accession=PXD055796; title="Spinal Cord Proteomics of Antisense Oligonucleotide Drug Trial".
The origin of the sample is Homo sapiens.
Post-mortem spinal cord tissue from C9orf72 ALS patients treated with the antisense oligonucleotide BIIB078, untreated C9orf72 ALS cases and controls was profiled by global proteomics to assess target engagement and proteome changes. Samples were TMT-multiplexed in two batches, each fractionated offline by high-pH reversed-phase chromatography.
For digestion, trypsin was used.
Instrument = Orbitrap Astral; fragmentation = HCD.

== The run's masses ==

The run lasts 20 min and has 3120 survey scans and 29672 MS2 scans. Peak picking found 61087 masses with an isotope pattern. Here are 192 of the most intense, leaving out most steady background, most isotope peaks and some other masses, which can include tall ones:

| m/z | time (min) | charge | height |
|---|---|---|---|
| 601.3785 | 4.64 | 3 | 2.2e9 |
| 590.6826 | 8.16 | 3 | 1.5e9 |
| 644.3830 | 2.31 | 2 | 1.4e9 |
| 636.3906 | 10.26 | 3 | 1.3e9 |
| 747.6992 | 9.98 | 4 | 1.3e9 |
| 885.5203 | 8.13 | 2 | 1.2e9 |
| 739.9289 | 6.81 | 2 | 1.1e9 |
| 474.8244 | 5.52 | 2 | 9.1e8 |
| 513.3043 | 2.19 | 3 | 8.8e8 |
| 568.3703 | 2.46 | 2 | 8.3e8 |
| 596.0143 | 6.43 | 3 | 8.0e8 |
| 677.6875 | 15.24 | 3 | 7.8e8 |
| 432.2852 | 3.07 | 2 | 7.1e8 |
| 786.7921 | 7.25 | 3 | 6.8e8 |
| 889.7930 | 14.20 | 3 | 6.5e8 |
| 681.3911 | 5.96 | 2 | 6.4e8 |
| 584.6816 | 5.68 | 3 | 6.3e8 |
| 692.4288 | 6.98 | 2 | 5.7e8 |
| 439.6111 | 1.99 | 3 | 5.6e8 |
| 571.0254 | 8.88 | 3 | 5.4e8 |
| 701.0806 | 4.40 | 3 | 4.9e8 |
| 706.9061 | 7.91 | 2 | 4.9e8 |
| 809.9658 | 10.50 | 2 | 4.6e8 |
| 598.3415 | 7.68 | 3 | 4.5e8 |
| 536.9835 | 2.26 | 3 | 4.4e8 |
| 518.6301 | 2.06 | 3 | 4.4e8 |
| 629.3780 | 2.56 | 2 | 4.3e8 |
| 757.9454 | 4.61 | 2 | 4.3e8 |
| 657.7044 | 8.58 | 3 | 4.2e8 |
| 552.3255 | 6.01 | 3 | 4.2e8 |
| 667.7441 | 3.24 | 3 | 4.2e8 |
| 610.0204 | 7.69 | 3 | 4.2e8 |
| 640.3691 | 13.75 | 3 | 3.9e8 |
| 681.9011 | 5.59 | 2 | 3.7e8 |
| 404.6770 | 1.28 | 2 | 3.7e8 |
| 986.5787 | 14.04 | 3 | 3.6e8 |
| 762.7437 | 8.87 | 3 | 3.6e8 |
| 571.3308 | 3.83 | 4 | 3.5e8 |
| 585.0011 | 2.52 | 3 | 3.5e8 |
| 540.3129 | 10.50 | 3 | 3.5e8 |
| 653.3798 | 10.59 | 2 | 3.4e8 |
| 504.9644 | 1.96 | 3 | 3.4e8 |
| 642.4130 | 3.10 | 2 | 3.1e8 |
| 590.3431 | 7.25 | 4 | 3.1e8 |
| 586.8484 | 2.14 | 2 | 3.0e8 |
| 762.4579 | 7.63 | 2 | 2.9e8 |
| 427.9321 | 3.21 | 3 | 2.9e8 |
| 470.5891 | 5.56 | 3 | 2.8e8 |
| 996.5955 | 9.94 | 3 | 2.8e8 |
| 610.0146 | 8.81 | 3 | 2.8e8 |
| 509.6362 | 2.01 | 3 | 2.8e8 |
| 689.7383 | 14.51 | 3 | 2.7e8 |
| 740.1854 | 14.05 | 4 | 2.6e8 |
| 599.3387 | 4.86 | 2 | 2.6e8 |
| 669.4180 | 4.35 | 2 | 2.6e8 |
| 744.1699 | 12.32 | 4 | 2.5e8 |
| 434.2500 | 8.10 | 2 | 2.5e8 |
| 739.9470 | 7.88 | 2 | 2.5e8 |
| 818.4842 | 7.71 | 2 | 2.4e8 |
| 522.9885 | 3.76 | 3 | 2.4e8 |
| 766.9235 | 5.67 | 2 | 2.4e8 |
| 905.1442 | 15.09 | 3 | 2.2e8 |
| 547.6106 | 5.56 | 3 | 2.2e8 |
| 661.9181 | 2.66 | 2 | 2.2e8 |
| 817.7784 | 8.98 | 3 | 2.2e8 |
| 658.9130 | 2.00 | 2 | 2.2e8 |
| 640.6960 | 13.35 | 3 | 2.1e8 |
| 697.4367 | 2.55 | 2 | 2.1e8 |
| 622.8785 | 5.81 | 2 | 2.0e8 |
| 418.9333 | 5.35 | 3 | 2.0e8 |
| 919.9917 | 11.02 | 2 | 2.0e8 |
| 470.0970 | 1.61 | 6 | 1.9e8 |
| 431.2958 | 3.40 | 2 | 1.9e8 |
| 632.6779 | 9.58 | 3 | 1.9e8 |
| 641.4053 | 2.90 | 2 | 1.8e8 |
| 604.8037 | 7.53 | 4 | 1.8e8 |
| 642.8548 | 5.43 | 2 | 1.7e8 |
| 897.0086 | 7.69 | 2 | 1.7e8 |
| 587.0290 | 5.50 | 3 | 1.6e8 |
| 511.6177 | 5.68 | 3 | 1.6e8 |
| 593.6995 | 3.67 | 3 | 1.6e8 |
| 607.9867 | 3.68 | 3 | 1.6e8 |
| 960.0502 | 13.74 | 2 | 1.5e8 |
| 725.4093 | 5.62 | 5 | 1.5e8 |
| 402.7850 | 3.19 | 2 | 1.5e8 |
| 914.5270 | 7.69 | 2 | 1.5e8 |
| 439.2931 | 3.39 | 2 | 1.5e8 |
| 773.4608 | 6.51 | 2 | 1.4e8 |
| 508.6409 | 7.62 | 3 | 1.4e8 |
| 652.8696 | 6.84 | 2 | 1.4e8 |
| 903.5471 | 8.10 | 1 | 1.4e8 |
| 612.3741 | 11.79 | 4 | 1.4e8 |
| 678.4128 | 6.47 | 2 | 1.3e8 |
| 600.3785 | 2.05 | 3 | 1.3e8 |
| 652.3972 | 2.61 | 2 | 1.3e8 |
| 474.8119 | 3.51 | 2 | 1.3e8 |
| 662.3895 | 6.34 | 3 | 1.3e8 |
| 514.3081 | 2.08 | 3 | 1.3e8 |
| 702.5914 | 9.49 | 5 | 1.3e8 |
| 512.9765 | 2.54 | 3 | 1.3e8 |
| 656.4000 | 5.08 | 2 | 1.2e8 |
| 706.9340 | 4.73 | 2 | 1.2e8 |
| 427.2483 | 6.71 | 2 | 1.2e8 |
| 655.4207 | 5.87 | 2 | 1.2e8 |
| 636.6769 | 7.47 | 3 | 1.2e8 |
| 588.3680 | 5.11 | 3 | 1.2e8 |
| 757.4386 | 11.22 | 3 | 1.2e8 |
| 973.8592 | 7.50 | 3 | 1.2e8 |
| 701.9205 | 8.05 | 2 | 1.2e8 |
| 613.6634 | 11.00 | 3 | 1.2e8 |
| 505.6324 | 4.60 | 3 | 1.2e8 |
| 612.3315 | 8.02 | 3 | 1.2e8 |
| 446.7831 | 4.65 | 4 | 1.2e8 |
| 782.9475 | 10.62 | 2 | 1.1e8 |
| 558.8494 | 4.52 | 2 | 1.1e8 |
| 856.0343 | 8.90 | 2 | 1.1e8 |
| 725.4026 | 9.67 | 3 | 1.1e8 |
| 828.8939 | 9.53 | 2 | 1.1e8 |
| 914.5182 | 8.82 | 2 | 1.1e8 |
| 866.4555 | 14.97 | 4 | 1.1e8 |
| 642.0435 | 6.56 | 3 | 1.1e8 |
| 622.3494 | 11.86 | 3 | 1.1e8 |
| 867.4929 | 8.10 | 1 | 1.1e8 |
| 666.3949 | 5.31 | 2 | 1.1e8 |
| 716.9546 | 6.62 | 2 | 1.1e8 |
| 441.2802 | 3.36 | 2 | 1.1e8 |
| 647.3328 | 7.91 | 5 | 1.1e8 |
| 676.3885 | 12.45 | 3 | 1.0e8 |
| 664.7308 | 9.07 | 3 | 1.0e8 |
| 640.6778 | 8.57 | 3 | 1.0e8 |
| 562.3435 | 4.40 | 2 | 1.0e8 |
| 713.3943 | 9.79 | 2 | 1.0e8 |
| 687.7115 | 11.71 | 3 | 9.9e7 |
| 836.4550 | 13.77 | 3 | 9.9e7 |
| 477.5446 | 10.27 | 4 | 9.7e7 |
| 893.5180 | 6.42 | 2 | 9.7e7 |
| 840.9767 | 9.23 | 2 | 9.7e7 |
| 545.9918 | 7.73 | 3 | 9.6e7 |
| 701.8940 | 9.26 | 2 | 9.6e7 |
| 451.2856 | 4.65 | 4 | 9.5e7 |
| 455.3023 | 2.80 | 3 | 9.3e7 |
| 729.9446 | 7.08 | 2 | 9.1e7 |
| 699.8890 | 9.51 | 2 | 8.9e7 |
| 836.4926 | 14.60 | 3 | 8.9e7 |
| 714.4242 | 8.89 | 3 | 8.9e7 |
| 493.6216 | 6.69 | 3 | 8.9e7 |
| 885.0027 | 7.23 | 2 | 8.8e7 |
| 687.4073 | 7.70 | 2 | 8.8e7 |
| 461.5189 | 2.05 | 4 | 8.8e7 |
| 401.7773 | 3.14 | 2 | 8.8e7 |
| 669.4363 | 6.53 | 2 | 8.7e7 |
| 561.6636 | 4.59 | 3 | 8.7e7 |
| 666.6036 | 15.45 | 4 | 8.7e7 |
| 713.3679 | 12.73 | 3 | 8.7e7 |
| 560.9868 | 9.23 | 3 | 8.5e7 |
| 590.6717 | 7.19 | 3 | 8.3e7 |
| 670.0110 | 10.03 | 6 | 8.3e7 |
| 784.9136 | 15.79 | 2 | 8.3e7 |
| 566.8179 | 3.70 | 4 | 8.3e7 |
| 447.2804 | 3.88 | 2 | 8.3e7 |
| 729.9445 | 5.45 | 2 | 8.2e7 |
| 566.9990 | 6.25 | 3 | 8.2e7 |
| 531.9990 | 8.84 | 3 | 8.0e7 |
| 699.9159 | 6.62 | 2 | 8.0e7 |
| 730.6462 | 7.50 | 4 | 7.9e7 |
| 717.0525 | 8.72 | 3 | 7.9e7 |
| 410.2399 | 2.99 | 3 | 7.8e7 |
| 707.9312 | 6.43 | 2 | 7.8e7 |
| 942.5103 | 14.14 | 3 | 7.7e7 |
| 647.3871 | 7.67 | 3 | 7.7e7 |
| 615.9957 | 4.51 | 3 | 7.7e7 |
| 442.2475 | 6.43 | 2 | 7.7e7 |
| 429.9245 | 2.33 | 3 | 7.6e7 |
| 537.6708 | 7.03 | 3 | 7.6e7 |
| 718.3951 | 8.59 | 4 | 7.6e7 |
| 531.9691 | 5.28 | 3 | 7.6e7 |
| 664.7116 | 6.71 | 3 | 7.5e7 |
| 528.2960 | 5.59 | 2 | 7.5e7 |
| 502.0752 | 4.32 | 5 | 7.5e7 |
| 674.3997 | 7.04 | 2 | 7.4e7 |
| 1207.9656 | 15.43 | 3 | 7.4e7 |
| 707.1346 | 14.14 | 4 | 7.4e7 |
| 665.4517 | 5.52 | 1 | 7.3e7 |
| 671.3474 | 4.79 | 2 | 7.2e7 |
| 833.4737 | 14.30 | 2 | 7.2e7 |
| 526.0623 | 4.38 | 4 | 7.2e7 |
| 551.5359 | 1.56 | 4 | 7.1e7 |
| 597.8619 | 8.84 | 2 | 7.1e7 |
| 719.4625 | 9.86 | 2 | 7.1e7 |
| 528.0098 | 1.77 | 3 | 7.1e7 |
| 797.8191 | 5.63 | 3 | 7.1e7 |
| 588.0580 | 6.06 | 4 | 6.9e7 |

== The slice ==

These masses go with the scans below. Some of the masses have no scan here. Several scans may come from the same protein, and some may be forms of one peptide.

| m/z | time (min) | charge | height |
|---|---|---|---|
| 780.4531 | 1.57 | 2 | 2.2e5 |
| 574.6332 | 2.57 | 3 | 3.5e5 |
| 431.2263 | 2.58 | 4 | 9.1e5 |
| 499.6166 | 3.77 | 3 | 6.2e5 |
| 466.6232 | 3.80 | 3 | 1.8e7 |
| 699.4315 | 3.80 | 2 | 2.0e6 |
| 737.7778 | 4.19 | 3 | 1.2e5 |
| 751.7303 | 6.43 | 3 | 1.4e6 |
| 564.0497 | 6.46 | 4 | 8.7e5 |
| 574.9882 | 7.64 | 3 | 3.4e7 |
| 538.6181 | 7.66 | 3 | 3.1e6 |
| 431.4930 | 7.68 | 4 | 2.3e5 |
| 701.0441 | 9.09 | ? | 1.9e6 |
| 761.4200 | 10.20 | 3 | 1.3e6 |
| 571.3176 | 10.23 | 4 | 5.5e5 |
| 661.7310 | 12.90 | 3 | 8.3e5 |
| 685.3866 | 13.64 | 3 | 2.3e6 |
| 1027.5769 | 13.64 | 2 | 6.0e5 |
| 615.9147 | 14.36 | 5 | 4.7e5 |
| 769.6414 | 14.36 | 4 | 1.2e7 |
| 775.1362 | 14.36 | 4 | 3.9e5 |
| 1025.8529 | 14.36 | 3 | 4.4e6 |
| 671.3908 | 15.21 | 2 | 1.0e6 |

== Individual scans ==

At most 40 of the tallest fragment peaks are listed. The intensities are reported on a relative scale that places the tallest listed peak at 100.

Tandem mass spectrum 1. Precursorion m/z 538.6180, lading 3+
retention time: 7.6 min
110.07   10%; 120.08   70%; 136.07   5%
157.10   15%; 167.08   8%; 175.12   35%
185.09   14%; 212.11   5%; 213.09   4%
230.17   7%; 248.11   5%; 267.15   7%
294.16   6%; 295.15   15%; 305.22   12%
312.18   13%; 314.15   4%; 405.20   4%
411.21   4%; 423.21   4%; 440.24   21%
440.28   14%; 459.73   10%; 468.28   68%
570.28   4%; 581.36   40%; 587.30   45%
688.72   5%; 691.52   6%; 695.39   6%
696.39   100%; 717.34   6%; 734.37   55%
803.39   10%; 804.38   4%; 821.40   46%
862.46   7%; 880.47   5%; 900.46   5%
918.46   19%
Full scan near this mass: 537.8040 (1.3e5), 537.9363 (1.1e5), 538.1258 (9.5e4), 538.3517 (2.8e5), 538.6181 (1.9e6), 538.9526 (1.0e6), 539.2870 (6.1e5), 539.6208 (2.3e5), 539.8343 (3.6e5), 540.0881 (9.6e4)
Labelled peaks:
mz,ion
110.07,H immonium
120.08,F immonium
136.07,Y immonium
157.10,int PS-28
167.08,int PS-18
175.12,y_1
185.09,int PS
212.11,y_3-17^2
213.09,int DP
294.16,y_4^2
295.15,y_2-17
305.22,whole tag
312.18,y_2
411.21,y_6^2
440.24,y_3
440.28,a_1
459.73,y_7^2
468.28,b_1
570.28,y_4-17
581.36,b_2
587.30,y_4
696.39,b_3
717.34,y_5-17
734.37,y_5
803.39,y_6-18
804.38,y_6-17
821.40,y_6
862.46,b_5-18
880.47,b_5
918.46,y_7
Call: [TMTpro]-YLDPSFFQHR
Confidence: almost certain, 99%
Alternative assignments: none found

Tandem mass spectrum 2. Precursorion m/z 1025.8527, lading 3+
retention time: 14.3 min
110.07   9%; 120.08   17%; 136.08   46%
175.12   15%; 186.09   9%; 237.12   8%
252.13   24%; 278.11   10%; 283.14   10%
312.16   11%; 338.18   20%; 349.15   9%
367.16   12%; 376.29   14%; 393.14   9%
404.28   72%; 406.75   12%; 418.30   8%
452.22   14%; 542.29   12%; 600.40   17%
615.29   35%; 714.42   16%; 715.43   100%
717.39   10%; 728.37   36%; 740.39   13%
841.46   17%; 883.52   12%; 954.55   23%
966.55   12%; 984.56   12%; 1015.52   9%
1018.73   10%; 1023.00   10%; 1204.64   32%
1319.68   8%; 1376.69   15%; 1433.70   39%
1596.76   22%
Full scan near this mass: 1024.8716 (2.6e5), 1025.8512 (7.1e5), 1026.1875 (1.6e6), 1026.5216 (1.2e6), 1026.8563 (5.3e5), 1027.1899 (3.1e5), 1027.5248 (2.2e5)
Labelled peaks:
mz,ion
120.08,F immonium
136.08,Y immonium
175.12,y_1
186.09,int GQ
278.11,int YN
312.16,int PVD
338.18,y_2
349.15,int YGQ
376.29,a_1
393.14,int YGGD
404.28,b_1
452.22,y_3
600.40,b_3
615.29,y_4
715.43,b_4
728.37,y_5
841.46,y_6
883.52,b_6
954.55,y_7
966.55,b_7-18
984.56,b_7
1376.69,y_11
1433.70,y_12
1596.76,y_13
Call: [TMTpro]-VPVDPATYGQFYGGDSYIILYNYR
Confidence: almost certain, 99%
Alternative assignments: none found

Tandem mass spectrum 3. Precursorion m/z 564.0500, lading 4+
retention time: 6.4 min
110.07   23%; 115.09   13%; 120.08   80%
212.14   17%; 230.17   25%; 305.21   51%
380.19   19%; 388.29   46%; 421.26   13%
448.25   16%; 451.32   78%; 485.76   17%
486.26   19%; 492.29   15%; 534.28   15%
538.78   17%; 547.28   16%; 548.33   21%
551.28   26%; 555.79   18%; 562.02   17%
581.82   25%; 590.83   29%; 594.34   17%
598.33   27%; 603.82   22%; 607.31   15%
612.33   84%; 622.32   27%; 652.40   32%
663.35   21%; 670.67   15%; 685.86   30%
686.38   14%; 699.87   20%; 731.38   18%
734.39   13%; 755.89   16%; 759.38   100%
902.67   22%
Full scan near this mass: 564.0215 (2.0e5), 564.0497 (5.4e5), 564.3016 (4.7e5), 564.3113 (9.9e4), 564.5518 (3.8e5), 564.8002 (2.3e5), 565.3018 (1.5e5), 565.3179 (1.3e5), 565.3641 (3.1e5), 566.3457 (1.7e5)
Labelled peaks:
mz,ion
110.07,H immonium
120.08,F immonium
305.21,whole tag
380.19,b_4^2
451.32,y_1
547.28,b_7-17^2
548.33,y_2-17
551.28,b_2
555.79,b_7^2
603.82,b_8-17^2
612.33,b_8^2
622.32,b_3
652.40,y_3
685.86,b_9^2
731.38,a_4
759.38,b_4
Call: [TMTpro]-MDAHPPR[Deamidated]LFAC[Carbamidomethyl]SNK[TMTpro]
Confidence: highly likely, 85%
Alternative assignments: something else (less likely, 15%)

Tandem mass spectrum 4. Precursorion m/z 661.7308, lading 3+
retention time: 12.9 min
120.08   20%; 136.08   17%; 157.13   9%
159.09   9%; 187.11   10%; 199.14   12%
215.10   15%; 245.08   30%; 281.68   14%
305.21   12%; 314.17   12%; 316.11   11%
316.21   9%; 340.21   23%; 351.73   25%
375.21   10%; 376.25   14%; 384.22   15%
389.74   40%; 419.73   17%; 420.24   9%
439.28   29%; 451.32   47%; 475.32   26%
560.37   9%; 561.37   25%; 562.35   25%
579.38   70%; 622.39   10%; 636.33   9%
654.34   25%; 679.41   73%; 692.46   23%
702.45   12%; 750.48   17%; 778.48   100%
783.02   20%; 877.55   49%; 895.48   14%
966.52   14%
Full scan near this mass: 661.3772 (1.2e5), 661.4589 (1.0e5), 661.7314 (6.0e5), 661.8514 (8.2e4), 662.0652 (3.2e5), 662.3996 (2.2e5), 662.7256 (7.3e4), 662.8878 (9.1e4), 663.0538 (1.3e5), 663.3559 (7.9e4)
Labelled peaks:
mz,ion
120.08,F immonium
187.11,int VD-28
199.14,int VV
215.10,int VD
245.08,int DE
281.68,y_2-17^2
305.21,whole tag
314.17,int VVD
316.11,int DEA
376.25,b_1
451.32,y_1
475.32,b_2
562.35,y_2-17
579.38,y_2
622.39,b_3
679.41,b_4
692.46,y_3
750.48,a_5
778.48,b_5
877.55,b_6
Call: [TMTpro]-AVFGVVVDEAIQK[TMTpro]
Confidence: almost certain, 99%
Alternative assignments: none found

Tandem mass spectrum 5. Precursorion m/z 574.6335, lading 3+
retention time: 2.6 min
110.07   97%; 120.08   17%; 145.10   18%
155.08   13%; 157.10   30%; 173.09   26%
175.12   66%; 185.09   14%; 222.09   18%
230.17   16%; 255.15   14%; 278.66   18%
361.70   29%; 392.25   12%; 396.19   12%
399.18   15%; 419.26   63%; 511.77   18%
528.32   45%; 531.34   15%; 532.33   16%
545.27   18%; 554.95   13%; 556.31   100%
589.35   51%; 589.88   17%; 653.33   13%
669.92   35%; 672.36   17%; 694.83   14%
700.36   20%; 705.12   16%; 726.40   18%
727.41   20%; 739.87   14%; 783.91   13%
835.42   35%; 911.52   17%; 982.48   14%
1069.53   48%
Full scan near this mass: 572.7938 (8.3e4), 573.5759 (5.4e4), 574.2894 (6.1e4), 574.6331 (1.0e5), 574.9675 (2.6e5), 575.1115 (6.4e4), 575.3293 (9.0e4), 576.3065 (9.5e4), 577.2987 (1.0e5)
Labelled peaks:
mz,ion
110.07,H immonium
120.08,F immonium
157.10,int PS-28
175.12,y_1
185.09,int PS
278.66,b_2^2
361.70,b_4-18^2
399.18,int FNH
419.26,b_1
528.32,a_2
556.31,b_2
672.36,y_5
835.42,y_6
982.48,y_7
1069.53,y_8
Call: [TMTpro]-NHPSFYVFNHR
Confidence: almost certain, 99%
Alternative assignments: none found

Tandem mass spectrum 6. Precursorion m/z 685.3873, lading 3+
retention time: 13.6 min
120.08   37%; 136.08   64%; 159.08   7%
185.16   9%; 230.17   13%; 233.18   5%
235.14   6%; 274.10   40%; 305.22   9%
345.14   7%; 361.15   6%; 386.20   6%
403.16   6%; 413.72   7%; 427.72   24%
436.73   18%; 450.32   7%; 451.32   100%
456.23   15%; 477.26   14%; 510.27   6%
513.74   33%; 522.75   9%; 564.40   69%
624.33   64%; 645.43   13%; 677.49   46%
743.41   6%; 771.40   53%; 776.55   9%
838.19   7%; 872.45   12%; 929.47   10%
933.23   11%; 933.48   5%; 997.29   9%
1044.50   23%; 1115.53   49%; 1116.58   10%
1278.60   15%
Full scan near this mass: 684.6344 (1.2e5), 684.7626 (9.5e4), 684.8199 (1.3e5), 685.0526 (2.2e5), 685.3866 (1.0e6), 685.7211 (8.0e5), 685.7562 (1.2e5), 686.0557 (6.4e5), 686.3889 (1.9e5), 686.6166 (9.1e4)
Labelled peaks:
mz,ion
120.08,F immonium
136.08,Y immonium
159.08,int TG
274.10,int TGD
305.22,whole tag
345.14,int TGDA
451.32,y_1
477.26,b_2
564.40,y_2
624.33,b_3
677.49,y_3
743.41,a_4
771.40,b_4
776.55,y_4
872.45,b_5
929.47,b_6
1044.50,b_7
1115.53,b_8
1278.60,b_9
Call: [TMTpro]-GDFFTGDAYVILK[TMTpro]
Confidence: almost certain, 99%
Alternative assignments: none found

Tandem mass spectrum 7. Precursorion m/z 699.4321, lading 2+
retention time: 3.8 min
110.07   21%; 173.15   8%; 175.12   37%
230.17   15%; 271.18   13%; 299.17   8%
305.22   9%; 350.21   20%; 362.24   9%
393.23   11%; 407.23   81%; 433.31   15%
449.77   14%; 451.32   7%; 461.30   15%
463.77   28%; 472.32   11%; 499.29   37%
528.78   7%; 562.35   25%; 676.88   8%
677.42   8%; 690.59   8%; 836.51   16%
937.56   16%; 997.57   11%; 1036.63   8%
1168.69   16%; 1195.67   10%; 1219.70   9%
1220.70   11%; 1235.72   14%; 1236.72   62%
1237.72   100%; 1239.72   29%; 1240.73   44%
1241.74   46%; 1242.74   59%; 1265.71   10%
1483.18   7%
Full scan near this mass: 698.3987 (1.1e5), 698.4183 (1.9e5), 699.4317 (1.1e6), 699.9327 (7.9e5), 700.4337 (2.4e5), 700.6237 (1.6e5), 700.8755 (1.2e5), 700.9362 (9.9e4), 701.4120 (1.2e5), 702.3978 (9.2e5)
Labelled peaks:
mz,ion
110.07,H immonium
175.12,y_1
271.18,y_2-17
299.17,int NIA
305.22,whole tag
362.24,b_1
407.23,b_5^2
433.31,a_2
461.30,b_2
463.77,b_6^2
472.32,y_4
499.29,b_7^2
562.35,b_3
836.51,y_7
937.56,y_8
997.57,b_7
1036.63,y_9
Call: [TMTpro]-GVTHNIALLR
Confidence: almost certain, 99%
Alternative assignments: none found

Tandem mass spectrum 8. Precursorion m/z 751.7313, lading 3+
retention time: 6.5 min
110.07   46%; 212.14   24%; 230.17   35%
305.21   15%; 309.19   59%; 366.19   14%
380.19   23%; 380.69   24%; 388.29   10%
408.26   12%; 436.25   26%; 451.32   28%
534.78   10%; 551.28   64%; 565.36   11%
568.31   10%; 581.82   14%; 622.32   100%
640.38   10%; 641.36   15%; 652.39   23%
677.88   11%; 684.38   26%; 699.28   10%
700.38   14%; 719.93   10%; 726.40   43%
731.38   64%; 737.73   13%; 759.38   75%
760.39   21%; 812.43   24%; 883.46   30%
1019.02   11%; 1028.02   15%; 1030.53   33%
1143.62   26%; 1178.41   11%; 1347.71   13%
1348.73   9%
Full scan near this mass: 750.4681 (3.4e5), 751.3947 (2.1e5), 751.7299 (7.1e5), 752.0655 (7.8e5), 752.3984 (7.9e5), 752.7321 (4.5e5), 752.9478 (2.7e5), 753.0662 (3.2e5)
Labelled peaks:
mz,ion
110.07,H immonium
305.21,whole tag
380.19,b_4^2
380.69,b_4^2 iso1
408.26,a_1
436.25,b_1
451.32,y_1
551.28,b_2
565.36,y_2
622.32,b_3
641.36,y_8-18^2
652.39,y_3
731.38,a_4
759.38,b_4
812.43,y_4
883.46,y_5
1030.53,y_6
1143.62,y_7
Call: [TMTpro]-MDAHPPRLFAC[Carbamidomethyl]SNK[TMTpro] at M+1
Confidence: highly likely, 90%
Alternative assignments: none found

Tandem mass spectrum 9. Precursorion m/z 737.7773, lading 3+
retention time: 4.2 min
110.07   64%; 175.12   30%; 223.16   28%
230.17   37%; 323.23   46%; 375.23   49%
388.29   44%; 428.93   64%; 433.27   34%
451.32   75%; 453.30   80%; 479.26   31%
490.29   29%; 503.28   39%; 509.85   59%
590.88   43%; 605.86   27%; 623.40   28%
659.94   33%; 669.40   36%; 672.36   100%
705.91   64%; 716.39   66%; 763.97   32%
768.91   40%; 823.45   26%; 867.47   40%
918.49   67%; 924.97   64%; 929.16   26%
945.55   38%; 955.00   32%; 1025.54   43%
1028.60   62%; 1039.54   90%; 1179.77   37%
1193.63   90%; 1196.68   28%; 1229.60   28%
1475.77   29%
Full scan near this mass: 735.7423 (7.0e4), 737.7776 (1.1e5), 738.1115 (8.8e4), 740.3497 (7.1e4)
Labelled peaks:
mz,ion
451.32,y_1
453.30,b_3^2
509.85,b_4^2
623.40,y_3
867.47,y_5
1025.54,y_7
1193.63,y_9
Call: [TMTpro]-K[TMTpro]PALPAGTEDTAK[TMTpro]
Confidence: almost certain, 99%
Alternative assignments: none found

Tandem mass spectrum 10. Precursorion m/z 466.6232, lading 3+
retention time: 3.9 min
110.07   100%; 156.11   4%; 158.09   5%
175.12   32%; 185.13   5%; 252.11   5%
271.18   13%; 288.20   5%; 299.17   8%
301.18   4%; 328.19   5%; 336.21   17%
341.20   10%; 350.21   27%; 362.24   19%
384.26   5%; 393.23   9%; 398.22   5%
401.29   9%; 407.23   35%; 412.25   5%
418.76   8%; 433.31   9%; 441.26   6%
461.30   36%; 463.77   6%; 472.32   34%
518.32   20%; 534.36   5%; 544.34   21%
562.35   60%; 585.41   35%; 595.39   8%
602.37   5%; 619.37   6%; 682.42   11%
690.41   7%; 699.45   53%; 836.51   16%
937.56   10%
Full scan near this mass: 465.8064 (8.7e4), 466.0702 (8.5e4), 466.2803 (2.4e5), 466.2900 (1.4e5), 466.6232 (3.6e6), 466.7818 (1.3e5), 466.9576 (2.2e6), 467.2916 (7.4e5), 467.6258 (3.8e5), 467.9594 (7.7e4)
The same neutral mass as scan 7, in a different charge state and at about the same time. Shared peaks include that scan's b_2, b_3, b_5^2, b_6^2, y_1, y_4, y_7 and y_8.
Labelled peaks:
mz,ion
110.07,H immonium
158.09,y_1-17
175.12,y_1
185.13,int IA
252.11,int HN
271.18,y_2-17
288.20,y_2
299.17,int NIA
341.20,b_4-18^2
350.21,b_4^2
362.24,b_1
384.26,y_3-17
398.22,b_5-18^2
401.29,y_3
407.23,b_5^2
412.25,int NIAL
418.76,y_7^2
433.31,a_2
461.30,b_2
463.77,b_6^2
472.32,y_4
534.36,a_3
544.34,b_3-18
562.35,b_3
585.41,y_5
682.42,y_6-17
699.45,y_6
836.51,y_7
937.56,y_8
Call: [TMTpro]-GVTHNIALLR
Confidence: almost certain, 99%
Alternative assignments: none found

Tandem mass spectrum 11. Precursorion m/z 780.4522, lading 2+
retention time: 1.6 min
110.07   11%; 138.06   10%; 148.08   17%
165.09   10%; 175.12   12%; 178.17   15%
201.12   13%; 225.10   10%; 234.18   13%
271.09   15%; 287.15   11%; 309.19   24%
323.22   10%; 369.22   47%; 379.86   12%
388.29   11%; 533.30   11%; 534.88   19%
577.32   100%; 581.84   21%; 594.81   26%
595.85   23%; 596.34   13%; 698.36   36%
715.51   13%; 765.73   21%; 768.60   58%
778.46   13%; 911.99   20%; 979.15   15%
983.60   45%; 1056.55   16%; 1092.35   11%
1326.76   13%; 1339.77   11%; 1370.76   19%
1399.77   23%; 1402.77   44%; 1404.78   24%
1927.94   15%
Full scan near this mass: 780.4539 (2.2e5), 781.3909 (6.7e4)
Labelled peaks:
mz,ion
110.07,H immonium
175.12,y_1
369.22,y_3
577.32,y_5
596.34,b_5^2
983.60,b_3
Call: [TMTpro]-K[TMTpro]MDAHPPR
Confidence: more likely than not, 70%
Alternative assignments: something else (less likely, 30%)

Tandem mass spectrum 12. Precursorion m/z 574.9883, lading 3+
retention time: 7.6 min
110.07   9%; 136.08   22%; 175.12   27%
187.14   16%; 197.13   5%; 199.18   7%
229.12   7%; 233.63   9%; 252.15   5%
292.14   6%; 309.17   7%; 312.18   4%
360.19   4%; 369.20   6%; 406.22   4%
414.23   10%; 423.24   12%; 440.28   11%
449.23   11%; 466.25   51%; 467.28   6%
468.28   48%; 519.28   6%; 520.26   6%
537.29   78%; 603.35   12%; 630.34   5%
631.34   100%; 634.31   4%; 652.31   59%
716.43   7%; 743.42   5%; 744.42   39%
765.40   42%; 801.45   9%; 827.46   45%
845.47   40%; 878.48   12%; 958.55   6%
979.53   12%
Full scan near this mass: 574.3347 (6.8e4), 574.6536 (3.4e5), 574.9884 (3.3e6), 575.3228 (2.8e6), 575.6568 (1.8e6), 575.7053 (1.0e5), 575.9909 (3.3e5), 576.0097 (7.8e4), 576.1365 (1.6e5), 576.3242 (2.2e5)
Labelled peaks:
mz,ion
110.07,H immonium
136.08,Y immonium
175.12,y_1
229.12,int ID
233.63,y_4^2
292.14,int PGH
312.18,y_2
369.20,y_3
440.28,a_1
449.23,y_4-17
466.25,y_4
468.28,b_1
520.26,y_5-17
537.29,y_5
603.35,a_2
631.34,b_2
634.31,y_6-18
652.31,y_6
716.43,a_3
744.42,b_3
765.40,y_7
827.46,b_4-18
845.47,b_4
878.48,y_8
958.55,b_5
979.53,y_9
Call: [TMTpro]-YYITIIDAPGHR
Confidence: almost certain, 99%
Alternative assignments: none found

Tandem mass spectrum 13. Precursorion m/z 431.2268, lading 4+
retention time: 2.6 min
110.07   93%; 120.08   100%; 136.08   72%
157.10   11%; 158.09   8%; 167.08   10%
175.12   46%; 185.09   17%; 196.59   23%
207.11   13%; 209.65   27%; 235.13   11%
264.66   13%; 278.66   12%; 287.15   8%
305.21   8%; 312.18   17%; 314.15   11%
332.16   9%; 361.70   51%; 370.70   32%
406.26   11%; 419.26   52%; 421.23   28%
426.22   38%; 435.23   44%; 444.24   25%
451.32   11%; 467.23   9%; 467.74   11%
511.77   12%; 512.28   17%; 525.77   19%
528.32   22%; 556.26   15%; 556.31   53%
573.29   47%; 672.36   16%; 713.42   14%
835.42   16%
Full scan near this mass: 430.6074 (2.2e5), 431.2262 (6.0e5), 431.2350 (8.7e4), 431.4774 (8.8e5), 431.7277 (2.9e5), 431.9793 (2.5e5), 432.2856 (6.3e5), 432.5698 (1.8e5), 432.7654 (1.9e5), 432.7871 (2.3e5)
The same neutral mass as scan 5, in a different charge state and at about the same time. Recurring here: scan 5's b_1, b_2, b_2^2, y_1, y_5 and y_6.
Labelled peaks:
mz,ion
110.07,H immonium
120.08,F immonium
136.08,Y immonium
157.10,int PS-28
158.09,y_1-17
167.08,int PS-18
175.12,y_1
185.09,int PS
278.66,b_2^2
287.15,y_4^2
305.21,whole tag
312.18,y_2
314.15,int PSF-18
332.16,int PSF
361.70,b_4-18^2
370.70,b_4^2
419.26,b_1
426.22,y_3
435.23,b_5-18^2
444.24,b_5^2
525.77,b_6^2
528.32,a_2
556.26,y_4-17
556.31,b_2
573.29,y_4
672.36,y_5
835.42,y_6
Call: [TMTpro]-NHPSFYVFNHR
Confidence: almost certain, 99%
Alternative assignments: none found

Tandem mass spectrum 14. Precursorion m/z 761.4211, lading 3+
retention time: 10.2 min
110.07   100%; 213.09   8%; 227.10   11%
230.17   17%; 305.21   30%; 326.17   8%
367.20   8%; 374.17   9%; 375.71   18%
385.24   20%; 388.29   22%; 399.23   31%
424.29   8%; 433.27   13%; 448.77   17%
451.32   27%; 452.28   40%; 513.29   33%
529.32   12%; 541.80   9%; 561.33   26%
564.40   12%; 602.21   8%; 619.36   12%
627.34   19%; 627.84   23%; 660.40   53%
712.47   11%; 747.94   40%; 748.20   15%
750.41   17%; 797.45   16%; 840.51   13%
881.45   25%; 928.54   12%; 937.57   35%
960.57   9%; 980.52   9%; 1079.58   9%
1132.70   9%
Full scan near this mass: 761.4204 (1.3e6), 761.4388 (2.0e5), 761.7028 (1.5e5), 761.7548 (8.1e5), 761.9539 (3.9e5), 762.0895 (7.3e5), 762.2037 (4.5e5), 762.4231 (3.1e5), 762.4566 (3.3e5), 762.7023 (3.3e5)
Labelled peaks:
mz,ion
110.07,H immonium
305.21,whole tag
374.17,int PEF
424.29,a_1
451.32,y_1
452.28,b_1
564.40,y_2
750.41,b_4
840.51,y_4
881.45,b_5
937.57,y_5
980.52,b_6
1079.58,b_7
Call: [TMTpro]-FPNSMVVEHPEFLK[TMTpro]
Confidence: almost certain, 99%
Alternative assignments: none found

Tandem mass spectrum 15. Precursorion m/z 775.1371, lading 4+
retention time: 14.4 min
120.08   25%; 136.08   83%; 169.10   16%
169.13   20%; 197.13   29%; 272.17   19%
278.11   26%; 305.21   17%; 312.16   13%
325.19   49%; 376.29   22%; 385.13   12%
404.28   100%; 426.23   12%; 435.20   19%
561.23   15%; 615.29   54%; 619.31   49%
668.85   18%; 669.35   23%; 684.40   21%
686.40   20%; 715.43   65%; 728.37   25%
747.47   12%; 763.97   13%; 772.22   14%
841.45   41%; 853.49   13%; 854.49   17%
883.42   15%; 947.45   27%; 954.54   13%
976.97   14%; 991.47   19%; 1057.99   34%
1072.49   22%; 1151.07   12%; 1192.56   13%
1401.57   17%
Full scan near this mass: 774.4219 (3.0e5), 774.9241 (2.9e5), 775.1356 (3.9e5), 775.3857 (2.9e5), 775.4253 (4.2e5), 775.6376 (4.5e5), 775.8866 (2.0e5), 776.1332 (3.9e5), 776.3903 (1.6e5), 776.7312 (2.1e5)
Labelled peaks:
mz,ion
120.08,F immonium
136.08,Y immonium
169.10,int PA
169.13,int PV-28
197.13,int PV
278.11,int YN
305.21,whole tag
312.16,int PVD
376.29,a_1
404.28,b_1
435.20,y_3-17
615.29,y_4
715.43,b_4
728.37,y_5
841.45,y_6
883.42,y_14^2
947.45,y_15^2
954.54,y_7
Call: [TMTpro]-VPVDPATYGQFYGGDSYIILYNYR plus a sodium ion in place of a proton (+21.982 Da), site not determined
Confidence: about even, 40%
Alternative assignments: something else (about even, 60%)

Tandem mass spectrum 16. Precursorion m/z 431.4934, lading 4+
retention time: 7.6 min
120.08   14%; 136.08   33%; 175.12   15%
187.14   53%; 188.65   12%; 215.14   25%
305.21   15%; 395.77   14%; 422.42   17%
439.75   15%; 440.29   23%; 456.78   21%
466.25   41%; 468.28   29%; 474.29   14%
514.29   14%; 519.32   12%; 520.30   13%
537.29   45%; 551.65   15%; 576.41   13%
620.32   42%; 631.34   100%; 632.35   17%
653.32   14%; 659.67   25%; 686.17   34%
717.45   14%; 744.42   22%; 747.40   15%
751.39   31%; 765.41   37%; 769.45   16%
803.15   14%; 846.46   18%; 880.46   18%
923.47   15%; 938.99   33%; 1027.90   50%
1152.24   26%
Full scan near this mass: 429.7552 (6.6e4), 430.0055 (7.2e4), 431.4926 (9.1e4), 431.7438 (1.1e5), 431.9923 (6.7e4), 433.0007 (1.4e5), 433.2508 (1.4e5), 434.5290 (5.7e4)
The same neutral mass as scan 12, at another charge and at about the same time. Recurring here: scan 12's b_1, b_2, b_3, y_1, y_4, y_5 and y_7.
Labelled peaks:
mz,ion
136.08,Y immonium
175.12,y_1
305.21,whole tag
439.75,y_8^2
440.29,a_1
466.25,y_4
468.28,b_1
537.29,y_5
631.34,b_2
744.42,b_3
765.41,y_7
Call: [TMTpro]-YYITIIDAPGHR
Confidence: almost certain, 99%
Alternative assignments: none found

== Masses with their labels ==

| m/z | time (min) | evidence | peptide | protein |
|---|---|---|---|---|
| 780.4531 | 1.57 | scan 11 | [TMTpro]-K[TMTpro]MDAHPPR (uncertain) | GSN, if the peptide is right |
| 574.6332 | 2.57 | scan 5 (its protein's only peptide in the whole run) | [TMTpro]-NHPSFYVFNHR | MMGT1 (rests on one peptide) |
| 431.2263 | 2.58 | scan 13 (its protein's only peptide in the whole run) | [TMTpro]-NHPSFYVFNHR | MMGT1 (rests on one peptide) |
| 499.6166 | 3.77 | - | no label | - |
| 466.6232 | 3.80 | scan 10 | [TMTpro]-GVTHNIALLR | PCCA |
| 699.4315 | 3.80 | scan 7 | [TMTpro]-GVTHNIALLR | PCCA |
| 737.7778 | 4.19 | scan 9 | [TMTpro]-K[TMTpro]PALPAGTEDTAK[TMTpro] | GSN |
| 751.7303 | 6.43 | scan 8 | [TMTpro]-MDAHPPRLFAC[Carbamidomethyl]SNK[TMTpro] at M+1 | GSN |
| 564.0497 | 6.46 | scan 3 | [TMTpro]-MDAHPPR[Deamidated]LFAC[Carbamidomethyl]SNK[TMTpro] | GSN |
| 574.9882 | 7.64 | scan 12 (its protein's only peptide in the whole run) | [TMTpro]-YYITIIDAPGHR | EEF1A2 (rests on one peptide) |
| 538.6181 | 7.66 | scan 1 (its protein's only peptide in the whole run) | [TMTpro]-YLDPSFFQHR | TM9SF3 (rests on one peptide) |
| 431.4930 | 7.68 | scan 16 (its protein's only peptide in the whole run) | [TMTpro]-YYITIIDAPGHR | EEF1A2 (rests on one peptide) |
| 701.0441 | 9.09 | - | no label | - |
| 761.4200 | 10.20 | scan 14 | [TMTpro]-FPNSMVVEHPEFLK[TMTpro] | a variant or close relative of GSN |
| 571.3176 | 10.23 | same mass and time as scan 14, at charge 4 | [TMTpro]-FPNSMVVEHPEFLK[TMTpro] | a variant or close relative of GSN |
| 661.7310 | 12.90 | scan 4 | [TMTpro]-AVFGVVVDEAIQK[TMTpro] | CSAD |
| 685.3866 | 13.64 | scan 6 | [TMTpro]-GDFFTGDAYVILK[TMTpro] | GSN |
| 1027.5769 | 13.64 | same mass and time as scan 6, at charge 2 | [TMTpro]-GDFFTGDAYVILK[TMTpro] | GSN |
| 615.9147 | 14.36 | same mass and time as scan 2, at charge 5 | [TMTpro]-VPVDPATYGQFYGGDSYIILYNYR | GSN |
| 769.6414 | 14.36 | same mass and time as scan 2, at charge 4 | [TMTpro]-VPVDPATYGQFYGGDSYIILYNYR | GSN |
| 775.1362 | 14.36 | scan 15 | [TMTpro]-VPVDPATYGQFYGGDSYIILYNYR + a sodium ion in place of a proton (+21.982 Da) (site open) (only a guess) | GSN, if the peptide is right |
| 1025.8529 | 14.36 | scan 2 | [TMTpro]-VPVDPATYGQFYGGDSYIILYNYR | GSN |
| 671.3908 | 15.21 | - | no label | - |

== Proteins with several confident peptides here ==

- Scans 2, 3, 6, 8, 9 and 14: 5 peptides of Gelsolin (GSN, P06396) or of its close relatives. Scans 11 and 15 may belong here too.